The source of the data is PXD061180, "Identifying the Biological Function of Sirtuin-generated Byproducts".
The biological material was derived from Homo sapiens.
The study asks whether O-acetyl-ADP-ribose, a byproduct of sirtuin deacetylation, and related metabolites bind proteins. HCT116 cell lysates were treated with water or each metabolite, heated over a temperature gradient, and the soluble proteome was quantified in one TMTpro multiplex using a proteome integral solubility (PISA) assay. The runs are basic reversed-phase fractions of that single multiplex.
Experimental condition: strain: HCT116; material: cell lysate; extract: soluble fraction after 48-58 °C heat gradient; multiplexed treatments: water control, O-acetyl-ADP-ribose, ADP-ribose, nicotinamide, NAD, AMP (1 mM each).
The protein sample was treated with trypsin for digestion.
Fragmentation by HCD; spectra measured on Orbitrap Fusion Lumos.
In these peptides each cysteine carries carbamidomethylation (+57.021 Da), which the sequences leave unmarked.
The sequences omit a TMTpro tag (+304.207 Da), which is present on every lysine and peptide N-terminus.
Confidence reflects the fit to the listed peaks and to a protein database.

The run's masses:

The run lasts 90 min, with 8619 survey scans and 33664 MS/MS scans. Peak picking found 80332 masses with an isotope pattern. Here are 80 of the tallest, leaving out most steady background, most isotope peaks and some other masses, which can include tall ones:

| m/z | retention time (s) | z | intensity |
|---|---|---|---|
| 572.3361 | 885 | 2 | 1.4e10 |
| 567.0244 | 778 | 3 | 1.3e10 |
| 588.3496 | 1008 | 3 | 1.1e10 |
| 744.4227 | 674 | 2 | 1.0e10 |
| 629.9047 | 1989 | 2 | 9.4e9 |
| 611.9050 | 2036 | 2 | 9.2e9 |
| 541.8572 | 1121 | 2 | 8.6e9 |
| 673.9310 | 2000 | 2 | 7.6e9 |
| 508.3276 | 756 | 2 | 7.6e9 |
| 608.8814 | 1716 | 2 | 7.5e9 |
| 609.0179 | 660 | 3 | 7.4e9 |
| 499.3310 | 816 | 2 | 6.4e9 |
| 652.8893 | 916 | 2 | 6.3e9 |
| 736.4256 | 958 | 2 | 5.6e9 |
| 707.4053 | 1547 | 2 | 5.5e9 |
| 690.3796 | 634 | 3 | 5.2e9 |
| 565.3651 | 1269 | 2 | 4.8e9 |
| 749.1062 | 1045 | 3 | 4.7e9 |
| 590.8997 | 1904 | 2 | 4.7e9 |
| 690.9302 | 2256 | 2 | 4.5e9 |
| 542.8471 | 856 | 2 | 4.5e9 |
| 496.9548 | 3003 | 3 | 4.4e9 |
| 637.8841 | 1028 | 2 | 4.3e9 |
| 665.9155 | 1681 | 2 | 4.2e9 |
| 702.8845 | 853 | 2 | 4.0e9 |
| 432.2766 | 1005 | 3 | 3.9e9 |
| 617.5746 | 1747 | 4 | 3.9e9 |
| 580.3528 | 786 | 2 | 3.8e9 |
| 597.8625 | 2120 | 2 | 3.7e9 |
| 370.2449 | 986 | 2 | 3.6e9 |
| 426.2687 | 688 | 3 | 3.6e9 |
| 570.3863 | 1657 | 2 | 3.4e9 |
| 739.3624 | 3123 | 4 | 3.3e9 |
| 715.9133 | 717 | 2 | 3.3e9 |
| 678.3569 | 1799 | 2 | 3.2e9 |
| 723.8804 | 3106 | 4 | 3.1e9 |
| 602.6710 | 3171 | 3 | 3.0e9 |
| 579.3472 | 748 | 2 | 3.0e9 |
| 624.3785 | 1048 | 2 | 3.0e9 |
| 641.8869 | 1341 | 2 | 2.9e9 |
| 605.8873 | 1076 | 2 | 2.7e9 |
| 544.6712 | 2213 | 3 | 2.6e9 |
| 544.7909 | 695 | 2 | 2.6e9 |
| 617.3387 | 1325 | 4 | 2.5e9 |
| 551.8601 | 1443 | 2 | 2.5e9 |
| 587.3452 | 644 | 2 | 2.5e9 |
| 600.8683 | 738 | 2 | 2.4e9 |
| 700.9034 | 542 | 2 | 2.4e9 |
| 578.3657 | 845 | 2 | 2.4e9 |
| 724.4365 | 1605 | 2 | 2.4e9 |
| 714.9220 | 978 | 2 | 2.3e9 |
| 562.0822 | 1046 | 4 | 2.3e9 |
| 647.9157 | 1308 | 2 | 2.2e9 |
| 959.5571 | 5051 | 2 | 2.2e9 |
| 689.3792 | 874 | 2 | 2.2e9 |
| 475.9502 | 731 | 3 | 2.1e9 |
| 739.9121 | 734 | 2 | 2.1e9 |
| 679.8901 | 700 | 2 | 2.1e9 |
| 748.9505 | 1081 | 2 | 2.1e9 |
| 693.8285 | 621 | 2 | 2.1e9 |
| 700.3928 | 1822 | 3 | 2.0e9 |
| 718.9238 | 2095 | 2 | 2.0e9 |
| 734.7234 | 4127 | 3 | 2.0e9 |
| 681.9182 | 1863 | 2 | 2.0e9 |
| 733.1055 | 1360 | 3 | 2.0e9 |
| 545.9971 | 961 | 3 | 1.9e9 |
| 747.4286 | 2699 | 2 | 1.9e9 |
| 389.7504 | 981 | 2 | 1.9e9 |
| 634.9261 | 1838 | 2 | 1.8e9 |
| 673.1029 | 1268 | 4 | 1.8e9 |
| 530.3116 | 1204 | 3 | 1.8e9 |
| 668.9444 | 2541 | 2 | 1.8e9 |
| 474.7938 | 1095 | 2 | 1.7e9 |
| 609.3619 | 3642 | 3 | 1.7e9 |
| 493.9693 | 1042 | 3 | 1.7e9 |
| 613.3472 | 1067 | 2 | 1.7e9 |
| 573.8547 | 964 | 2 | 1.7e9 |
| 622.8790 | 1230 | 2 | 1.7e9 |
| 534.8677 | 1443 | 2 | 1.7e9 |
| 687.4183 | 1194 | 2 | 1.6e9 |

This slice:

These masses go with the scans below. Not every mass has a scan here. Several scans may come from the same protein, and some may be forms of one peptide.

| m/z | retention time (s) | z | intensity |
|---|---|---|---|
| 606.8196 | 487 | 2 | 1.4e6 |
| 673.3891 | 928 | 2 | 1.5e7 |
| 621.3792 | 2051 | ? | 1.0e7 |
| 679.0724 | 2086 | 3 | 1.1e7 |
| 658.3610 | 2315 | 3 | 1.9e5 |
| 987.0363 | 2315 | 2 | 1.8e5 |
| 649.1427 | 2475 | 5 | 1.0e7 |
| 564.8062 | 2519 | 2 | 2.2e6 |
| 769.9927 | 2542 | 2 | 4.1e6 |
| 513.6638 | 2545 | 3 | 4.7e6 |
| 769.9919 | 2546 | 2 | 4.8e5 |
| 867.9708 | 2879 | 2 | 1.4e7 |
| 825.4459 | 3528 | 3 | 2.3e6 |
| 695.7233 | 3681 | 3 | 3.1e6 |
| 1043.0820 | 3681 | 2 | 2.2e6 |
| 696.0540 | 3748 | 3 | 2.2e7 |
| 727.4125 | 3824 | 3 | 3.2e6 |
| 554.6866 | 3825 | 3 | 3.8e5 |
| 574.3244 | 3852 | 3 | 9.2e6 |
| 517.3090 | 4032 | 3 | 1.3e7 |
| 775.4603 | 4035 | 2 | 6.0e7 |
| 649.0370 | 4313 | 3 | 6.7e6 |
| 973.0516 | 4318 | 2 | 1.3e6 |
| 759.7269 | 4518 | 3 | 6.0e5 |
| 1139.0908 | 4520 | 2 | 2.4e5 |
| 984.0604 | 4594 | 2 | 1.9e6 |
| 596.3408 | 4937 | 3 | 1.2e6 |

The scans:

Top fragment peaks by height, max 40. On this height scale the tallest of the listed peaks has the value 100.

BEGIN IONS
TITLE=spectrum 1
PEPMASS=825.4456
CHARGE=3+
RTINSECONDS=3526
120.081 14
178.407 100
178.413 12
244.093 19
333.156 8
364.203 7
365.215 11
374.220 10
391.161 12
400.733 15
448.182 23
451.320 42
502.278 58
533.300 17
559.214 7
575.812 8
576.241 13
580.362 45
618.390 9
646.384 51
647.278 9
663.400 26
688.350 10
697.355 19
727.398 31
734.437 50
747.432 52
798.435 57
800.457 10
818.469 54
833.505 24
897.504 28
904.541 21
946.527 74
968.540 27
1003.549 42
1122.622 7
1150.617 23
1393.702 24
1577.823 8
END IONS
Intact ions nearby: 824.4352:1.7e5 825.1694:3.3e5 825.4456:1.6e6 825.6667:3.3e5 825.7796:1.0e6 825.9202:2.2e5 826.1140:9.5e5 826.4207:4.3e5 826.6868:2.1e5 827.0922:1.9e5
Peptide: NNITAQGFQDIAVAM[Oxidation]EK [99%]
Source protein: F-actin-uncapping protein LRRC16A (CARMIL1, Q5VZK9)
Peak assignments:
Imm-F: 120.08
int. QD: 244.09
int. QGF: 333.16
y3^2: 364.20
int. FQD: 391.16
int. GFQD: 448.18
y1: 451.32
b2: 533.30
y2: 580.36
a3: 618.39
b3: 646.38
y3-CH4SO: 663.40
y3: 727.40
y4-CH4SO: 734.44
b4: 747.43
y4: 798.44
b5-H2O: 800.46
b5: 818.47
y5-CH4SO: 833.51
y5: 897.50
y6-CH4SO: 904.54
b6: 946.53
y6: 968.54
b7: 1003.55
a8: 1122.62
b8: 1150.62
b10: 1393.70
b12: 1577.82

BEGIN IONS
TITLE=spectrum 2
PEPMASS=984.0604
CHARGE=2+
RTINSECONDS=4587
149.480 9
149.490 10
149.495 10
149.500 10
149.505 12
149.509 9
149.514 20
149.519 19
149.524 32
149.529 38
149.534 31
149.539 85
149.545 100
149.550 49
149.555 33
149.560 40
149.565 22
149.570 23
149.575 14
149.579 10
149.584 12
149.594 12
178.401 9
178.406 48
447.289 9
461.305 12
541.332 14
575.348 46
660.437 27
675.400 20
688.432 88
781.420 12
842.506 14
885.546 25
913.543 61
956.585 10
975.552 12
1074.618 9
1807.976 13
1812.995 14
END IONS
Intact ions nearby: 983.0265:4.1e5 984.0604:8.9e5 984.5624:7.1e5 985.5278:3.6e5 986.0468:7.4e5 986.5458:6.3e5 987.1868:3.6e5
Peptide: no peptide assigned

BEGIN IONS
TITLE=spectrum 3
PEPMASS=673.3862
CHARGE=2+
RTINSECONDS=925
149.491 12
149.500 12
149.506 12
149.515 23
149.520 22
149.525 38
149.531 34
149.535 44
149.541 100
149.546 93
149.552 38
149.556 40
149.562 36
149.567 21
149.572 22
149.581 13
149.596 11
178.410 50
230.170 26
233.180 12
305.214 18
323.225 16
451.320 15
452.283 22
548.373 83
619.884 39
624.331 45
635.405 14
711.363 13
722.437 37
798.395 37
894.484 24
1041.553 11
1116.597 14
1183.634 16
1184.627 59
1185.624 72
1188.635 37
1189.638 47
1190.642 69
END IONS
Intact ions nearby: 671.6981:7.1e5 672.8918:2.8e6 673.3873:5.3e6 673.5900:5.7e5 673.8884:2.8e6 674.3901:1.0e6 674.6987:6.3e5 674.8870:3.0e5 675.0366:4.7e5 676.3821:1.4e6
Peptide: FGDSSPK [99%]
Source protein: E3 ubiquitin-protein ligase RNF149 (RNF149, Q8NC42)
Peak assignments:
intact tag: 305.21
y1: 451.32
b1: 452.28
y2: 548.37
b3: 624.33
y3: 635.41
b4: 711.36
y4: 722.44
b5: 798.40
y6: 894.48

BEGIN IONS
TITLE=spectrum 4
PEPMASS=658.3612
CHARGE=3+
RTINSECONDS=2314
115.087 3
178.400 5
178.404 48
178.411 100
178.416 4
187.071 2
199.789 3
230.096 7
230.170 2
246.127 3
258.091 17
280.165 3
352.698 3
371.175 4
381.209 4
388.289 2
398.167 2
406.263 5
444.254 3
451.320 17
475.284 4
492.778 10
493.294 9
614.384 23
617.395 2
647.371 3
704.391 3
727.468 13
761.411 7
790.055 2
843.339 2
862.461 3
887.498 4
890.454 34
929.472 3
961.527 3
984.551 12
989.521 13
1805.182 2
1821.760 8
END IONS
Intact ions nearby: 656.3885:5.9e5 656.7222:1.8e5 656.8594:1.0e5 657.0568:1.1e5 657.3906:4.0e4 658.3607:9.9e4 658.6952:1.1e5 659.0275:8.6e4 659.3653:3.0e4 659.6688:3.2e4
Peptide: TSPGGGEVPCLYK [99%]
Source protein: Uncharacterized protein C6orf132 (C6orf132, Q5T0Z8)
Peak assignments:
int. GE: 187.07
int. PC-CO: 230.10
int. PC: 258.09
int. PCL: 371.18
int. PGGGE: 398.17
b1: 406.26
y4^2: 444.25
y1: 451.32
b2-H2O: 475.28
y5^2: 492.78
b2: 493.29
y2: 614.38
b4: 647.37
b5: 704.39
y3: 727.47
b6: 761.41
a7: 862.46
y4: 887.50
b7: 890.45
a8: 961.53
y5: 984.55
b8: 989.52

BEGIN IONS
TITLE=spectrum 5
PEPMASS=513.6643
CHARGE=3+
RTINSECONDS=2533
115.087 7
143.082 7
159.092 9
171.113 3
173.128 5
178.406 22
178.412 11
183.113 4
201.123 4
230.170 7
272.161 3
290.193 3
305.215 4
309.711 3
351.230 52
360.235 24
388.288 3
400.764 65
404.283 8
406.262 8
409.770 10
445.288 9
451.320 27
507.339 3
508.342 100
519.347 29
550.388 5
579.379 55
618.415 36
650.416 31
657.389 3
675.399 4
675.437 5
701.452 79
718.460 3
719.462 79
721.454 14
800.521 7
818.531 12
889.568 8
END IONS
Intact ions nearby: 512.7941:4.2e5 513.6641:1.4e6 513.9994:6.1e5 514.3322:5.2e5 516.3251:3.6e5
Peptide: TLVTVAAAGK [99%]
Source protein: Transcriptional repressor protein YY1 (YY1, P25490)
Peak assignments:
int. AA-CO: 115.09
int. AA: 143.08
int. VA: 171.11
int. VT-CO: 173.13
int. VT-H2O: 183.11
int. VT: 201.12
int. TVA: 272.16
y3^2: 290.19
intact tag: 305.22
b1: 406.26
y1: 451.32
y2: 508.34
b2: 519.35
y3: 579.38
b3: 618.42
y4: 650.42
b4-H2O: 701.45
b4: 719.46
y5: 721.45
b5-H2O: 800.52
b5: 818.53
b6: 889.57

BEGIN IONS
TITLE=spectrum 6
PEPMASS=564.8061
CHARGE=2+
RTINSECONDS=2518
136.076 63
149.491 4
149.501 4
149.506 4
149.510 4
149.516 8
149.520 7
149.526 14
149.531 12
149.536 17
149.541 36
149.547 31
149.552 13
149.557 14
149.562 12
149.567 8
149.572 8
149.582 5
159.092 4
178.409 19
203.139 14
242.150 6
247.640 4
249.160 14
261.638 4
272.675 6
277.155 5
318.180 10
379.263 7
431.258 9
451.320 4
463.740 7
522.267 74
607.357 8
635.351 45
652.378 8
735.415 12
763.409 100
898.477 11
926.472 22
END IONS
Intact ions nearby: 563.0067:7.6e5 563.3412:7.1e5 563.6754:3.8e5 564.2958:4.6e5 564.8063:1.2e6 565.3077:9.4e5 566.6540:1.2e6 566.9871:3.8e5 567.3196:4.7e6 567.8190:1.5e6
Peptide: GCLQYLA [85%]; another sequence or form [15%]
Source protein: F-actin-uncapping protein LRRC16A (CARMIL1, Q5VZK9)
Peak assignments:
Imm-Y: 136.08
y2: 203.14
int. LQ: 242.15
int. YL-CO: 249.16
int. YL: 277.16
b2: 522.27
b3: 635.35
a4: 735.42
b4: 763.41
a5: 898.48
b5: 926.47

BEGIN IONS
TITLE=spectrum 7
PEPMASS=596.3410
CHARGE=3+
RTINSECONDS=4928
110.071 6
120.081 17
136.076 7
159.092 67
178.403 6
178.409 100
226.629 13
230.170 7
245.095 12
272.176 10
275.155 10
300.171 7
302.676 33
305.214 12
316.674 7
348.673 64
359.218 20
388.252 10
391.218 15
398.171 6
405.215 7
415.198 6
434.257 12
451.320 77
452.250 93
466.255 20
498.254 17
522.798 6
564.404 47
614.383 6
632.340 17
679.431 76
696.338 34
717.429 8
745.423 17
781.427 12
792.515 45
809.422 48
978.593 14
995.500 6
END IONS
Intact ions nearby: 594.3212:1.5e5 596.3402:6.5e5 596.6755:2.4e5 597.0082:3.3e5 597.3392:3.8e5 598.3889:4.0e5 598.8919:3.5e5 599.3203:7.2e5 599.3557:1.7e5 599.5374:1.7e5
Peptide: M[Oxidation]PM[Oxidation]IWLDLK [99%]
Source protein: Tyrosine-protein phosphatase non-receptor type 23 (PTPN23, Q9H3S7)
Peak assignments:
Imm-W: 159.09
int. PM[Oxidation]: 245.10
int. IW-CO: 272.18
int. IW: 300.17
intact tag: 305.21
y4-NH3^2: 388.25
int. WLD: 415.20
y1: 451.32
b1: 452.25
y2: 564.40
b3-CH4SO: 632.34
y3: 679.43
b3: 696.34
b4-CH4SO: 745.42
a4: 781.43
y4: 792.52
b4: 809.42
y5: 978.59
b5: 995.50

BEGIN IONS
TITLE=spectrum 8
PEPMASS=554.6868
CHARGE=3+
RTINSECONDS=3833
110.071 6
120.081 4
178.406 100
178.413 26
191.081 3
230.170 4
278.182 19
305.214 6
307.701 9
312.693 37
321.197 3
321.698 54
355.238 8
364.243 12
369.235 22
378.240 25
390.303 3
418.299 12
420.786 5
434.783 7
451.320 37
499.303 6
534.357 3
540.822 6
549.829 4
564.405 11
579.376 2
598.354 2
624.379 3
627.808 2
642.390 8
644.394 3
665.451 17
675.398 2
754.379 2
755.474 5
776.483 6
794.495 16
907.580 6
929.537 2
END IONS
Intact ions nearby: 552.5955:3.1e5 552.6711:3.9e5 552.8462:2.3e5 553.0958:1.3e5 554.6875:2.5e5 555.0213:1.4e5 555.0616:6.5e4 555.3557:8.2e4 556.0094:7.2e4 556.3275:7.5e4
Peptide: IHSLIETLK [99%]
Source protein: Protein furry homolog-like (FRYL, O94915)
Peak assignments:
Imm-H: 110.07
b2^2: 278.18
intact tag: 305.21
b3-H2O^2: 312.69
b3^2: 321.70
b4-H2O^2: 369.24
b4^2: 378.24
a1: 390.30
b1: 418.30
b5^2: 434.78
y1: 451.32
b6^2: 499.30
b7-H2O^2: 540.82
b7^2: 549.83
y2: 564.41
b3-H2O: 624.38
b3: 642.39
y3: 665.45
b4: 755.47
y4-H2O: 776.48
y4: 794.50
y5: 907.58

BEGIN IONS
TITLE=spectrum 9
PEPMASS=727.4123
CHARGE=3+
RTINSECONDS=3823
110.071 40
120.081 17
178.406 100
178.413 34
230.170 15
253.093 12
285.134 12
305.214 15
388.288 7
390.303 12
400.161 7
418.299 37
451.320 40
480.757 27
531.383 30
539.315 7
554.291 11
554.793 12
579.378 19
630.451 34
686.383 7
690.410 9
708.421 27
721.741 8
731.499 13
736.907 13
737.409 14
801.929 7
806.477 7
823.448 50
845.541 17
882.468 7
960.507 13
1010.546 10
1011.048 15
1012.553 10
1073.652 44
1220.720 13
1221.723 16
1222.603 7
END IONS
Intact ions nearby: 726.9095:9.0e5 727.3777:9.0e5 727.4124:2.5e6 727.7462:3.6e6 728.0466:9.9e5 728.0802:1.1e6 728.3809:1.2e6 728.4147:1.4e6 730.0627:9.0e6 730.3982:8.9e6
Peptide: ILVTNLDFHDEQK [99%]
Source protein: Delta-1-pyrroline-5-carboxylate synthase (ALDH18A1, P54886)
Peak assignments:
Imm-H: 110.07
Imm-F: 120.08
int. HD: 253.09
int. FH: 285.13
intact tag: 305.21
a1: 390.30
int. DFH: 400.16
b1: 418.30
y1: 451.32
y5^2: 480.76
b2: 531.38
y6^2: 554.29
y6^2+i: 554.79
y2: 579.38
b3: 630.45
y3-H2O: 690.41
y3: 708.42
p-NH3^3: 721.74
b4: 731.50
b10^2: 736.91
b10^2+i: 737.41
y4: 823.45
b5: 845.54
y5: 960.51
b7: 1073.65
b8: 1220.72
b8+i: 1221.72
y7: 1222.60

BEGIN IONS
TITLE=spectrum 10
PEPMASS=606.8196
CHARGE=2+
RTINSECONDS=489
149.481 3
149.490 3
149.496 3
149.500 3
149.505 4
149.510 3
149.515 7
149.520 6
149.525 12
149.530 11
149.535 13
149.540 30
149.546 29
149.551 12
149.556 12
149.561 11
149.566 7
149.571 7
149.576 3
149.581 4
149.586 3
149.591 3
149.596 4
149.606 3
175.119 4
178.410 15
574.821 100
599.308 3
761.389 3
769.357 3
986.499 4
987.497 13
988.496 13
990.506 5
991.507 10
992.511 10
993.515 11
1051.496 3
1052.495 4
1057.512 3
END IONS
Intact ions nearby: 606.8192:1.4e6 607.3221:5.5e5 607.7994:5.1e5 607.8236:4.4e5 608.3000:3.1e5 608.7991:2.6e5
Peptide: M[Oxidation]SQANVSR [45%]; another sequence or form [55%]
Source protein: Nascent polypeptide-associated complex subunit alpha (NACA, Q13765) (or a close relative), if the peptide is right
Peak assignments:
y1: 175.12
p-CH4SO^2: 574.82
y7: 761.39

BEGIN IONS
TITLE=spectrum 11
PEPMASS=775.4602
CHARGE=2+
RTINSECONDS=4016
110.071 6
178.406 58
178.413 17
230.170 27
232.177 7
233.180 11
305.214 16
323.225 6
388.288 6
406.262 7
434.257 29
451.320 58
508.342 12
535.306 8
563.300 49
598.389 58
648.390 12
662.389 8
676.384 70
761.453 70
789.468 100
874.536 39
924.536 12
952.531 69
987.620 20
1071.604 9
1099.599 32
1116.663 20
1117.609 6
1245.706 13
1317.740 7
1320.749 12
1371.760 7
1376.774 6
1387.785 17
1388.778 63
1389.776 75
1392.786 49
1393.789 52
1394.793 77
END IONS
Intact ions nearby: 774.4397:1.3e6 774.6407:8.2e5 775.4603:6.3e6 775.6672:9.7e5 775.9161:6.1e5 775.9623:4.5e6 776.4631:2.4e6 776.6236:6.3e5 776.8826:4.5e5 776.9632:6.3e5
Peptide: EELLYFK [99%]
Source protein: N-acetyltaurine hydrolase (PTER, Q96BW5)
Peak assignments:
intact tag: 305.21
a1: 406.26
b1: 434.26
y1: 451.32
a2: 535.31
b2: 563.30
y2: 598.39
a3: 648.39
b3: 676.38
y3: 761.45
b4: 789.47
y4: 874.54
a5: 924.54
b5: 952.53
y5: 987.62
a6: 1071.60
b6: 1099.60
y6: 1116.66

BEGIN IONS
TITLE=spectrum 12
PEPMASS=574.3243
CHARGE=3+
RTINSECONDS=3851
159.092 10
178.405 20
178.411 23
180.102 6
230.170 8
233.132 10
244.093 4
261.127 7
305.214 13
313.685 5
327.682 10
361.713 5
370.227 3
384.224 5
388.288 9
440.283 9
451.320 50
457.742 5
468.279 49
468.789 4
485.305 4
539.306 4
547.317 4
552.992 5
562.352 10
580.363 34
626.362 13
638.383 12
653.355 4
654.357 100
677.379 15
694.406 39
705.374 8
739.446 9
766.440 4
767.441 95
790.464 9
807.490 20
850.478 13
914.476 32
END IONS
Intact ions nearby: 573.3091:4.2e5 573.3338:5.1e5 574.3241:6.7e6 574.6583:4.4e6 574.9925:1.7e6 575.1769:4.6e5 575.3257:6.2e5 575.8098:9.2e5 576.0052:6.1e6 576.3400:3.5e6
Peptide: YWLM[Oxidation]LNEK [99%]
Source protein: Prostaglandin E synthase 2 (PTGES2, Q9H7Z7)
Peak assignments:
Imm-W: 159.09
int. LM[Oxidation]-CO: 233.13
int. NE: 244.09
int. LM[Oxidation]: 261.13
intact tag: 305.21
a1: 440.28
y1: 451.32
b1: 468.28
p-CH4SO^3: 552.99
y2-H2O: 562.35
y2: 580.36
a2: 626.36
b2: 654.36
y3-NH3: 677.38
y3: 694.41
a3: 739.45
b3: 767.44
y4-NH3: 790.46
y4: 807.49
b4-CH4SO: 850.48
b4: 914.48

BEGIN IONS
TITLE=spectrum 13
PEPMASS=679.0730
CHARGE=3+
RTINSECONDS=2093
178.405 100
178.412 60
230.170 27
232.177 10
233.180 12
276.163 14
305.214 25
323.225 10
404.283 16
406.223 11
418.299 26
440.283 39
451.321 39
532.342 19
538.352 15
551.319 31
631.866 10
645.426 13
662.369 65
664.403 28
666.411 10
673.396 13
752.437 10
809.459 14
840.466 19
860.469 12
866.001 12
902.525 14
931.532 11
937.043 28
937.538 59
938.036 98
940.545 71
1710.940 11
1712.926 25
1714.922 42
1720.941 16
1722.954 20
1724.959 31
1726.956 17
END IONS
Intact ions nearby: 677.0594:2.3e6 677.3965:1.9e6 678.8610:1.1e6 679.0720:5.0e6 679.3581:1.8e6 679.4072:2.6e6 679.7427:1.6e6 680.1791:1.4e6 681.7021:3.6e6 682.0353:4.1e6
Peptide: no reliable match

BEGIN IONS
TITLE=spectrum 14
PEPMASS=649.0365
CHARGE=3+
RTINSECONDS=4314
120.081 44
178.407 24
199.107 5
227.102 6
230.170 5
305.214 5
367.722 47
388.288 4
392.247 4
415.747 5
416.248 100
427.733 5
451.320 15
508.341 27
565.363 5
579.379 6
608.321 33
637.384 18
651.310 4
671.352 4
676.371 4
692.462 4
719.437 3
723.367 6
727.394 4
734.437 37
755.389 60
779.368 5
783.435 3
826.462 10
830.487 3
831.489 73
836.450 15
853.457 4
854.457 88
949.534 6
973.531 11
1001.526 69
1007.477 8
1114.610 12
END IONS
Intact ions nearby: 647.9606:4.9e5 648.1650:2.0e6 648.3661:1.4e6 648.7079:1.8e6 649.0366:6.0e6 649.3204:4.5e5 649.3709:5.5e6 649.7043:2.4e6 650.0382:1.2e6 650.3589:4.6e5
Peptide: STDFVFIPPEGK [99%]
Source protein: Telomere-associated protein RIF1 (RIF1, Q5UIP0)
Peak assignments:
Imm-F: 120.08
int. PE-CO: 199.11
int. PE: 227.10
intact tag: 305.21
y4^2: 367.72
b1: 392.25
y5^2: 416.25
y1: 451.32
y2: 508.34
b3: 608.32
y3: 637.38
a4: 727.39
y4: 734.44
b4: 755.39
a5: 826.46
y5: 831.49
b5-H2O: 836.45
b5: 854.46
a6: 973.53
b6: 1001.53
b7: 1114.61

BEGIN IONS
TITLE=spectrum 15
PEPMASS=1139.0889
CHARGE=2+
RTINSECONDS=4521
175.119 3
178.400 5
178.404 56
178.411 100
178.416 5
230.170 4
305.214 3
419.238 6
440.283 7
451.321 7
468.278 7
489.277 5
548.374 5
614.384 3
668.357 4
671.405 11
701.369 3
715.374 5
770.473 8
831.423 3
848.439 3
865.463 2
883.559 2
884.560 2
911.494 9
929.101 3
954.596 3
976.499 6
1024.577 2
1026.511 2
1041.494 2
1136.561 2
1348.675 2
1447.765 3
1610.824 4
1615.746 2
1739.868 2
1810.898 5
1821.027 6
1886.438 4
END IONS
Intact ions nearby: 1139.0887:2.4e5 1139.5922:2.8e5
Peptide: YAEYSFTSLPVPESNLR [90%]
Source protein: Telomere-associated protein RIF1 (RIF1, Q5UIP0)
Peak assignments:
y1: 175.12
intact tag: 305.21
a1: 440.28
b1: 468.28
y4: 489.28
b3: 668.36
y6: 715.37
b4: 831.42
y8: 911.49
y9: 1024.58
b9-H2O: 1348.68

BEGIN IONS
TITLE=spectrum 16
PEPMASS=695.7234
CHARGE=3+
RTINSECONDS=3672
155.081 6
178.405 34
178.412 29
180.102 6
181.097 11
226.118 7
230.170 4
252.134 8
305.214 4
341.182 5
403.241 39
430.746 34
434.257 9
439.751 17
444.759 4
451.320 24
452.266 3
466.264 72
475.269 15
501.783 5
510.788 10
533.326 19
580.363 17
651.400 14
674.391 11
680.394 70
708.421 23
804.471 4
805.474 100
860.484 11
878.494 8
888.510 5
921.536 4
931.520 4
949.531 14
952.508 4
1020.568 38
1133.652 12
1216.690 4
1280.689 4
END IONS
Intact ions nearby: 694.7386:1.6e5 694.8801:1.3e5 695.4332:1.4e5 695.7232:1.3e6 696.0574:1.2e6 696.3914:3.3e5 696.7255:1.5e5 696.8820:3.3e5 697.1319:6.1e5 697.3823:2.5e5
Peptide: EVFPTAALM[Oxidation]PGAEK [99%]
Source protein: Pseudouridine-5'-phosphatase (PUDP, Q08623)
Peak assignments:
int. PG: 155.08
int. PGA: 226.12
intact tag: 305.21
int. PTAA: 341.18
y5^2: 403.24
b1: 434.26
y1: 451.32
b2: 533.33
y2: 580.36
y3: 651.40
p-CH4SO^3: 674.39
b3: 680.39
y4: 708.42
y5: 805.47
b5-H2O: 860.48
b5: 878.49
y6-CH4SO: 888.51
a6: 921.54
b6-H2O: 931.52
b6: 949.53
y6: 952.51
b7: 1020.57
b8: 1133.65
b9-CH4SO: 1216.69
b9: 1280.69

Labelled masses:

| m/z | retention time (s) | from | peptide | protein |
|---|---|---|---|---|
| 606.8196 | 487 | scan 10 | M[Oxidation]SQANVSR (only a guess) | NACA (or a close relative), if the peptide is right |
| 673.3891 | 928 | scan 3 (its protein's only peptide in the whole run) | FGDSSPK | RNF149 (rests on one peptide) |
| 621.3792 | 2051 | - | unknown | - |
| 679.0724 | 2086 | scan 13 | unknown | - |
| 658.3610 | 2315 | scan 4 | TSPGGGEVPCLYK | C6orf132 |
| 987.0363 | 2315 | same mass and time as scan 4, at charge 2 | TSPGGGEVPCLYK | C6orf132 |
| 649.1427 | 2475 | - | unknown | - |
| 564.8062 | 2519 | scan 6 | GCLQYLA | CARMIL1 |
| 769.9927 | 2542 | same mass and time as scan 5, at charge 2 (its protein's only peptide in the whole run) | TLVTVAAAGK | YY1 (rests on one peptide) |
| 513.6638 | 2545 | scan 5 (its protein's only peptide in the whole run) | TLVTVAAAGK | YY1 (rests on one peptide) |
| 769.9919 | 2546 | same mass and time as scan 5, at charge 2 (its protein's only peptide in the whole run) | TLVTVAAAGK | YY1 (rests on one peptide) |
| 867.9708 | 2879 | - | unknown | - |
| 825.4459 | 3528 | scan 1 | NNITAQGFQDIAVAM[Oxidation]EK | CARMIL1 |
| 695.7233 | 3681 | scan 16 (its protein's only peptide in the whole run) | EVFPTAALM[Oxidation]PGAEK | PUDP (rests on one peptide) |
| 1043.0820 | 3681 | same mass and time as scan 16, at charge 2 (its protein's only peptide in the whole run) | EVFPTAALM[Oxidation]PGAEK | PUDP (rests on one peptide) |
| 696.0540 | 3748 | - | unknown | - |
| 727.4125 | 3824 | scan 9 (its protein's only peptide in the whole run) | ILVTNLDFHDEQK | ALDH18A1 (rests on one peptide) |
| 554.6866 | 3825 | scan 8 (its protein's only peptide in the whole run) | IHSLIETLK | FRYL (rests on one peptide) |
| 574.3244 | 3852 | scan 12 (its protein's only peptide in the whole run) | YWLM[Oxidation]LNEK | PTGES2 (rests on one peptide) |
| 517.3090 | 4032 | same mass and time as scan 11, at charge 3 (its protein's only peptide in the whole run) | EELLYFK | PTER (rests on one peptide) |
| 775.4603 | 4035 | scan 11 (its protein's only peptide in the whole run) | EELLYFK | PTER (rests on one peptide) |
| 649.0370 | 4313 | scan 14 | STDFVFIPPEGK | RIF1 |
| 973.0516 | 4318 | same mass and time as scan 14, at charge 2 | STDFVFIPPEGK | RIF1 |
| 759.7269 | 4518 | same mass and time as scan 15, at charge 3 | YAEYSFTSLPVPESNLR | RIF1 |
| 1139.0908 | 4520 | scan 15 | YAEYSFTSLPVPESNLR | RIF1 |
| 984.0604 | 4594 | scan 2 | unknown | - |
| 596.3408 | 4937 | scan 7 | M[Oxidation]PM[Oxidation]IWLDLK | PTPN23 |

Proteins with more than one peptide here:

- Scans 1 and 6: 2 peptides of F-actin-uncapping protein LRRC16A (CARMIL1, Q5VZK9). These scans cover residues 389-395 and 609-625 of its 1371 residues.
- Scans 14 and 15: 2 peptides of Telomere-associated protein RIF1 (RIF1, Q5UIP0). These scans cover residues 1046-1057 and 1659-1675 of its 2472 residues.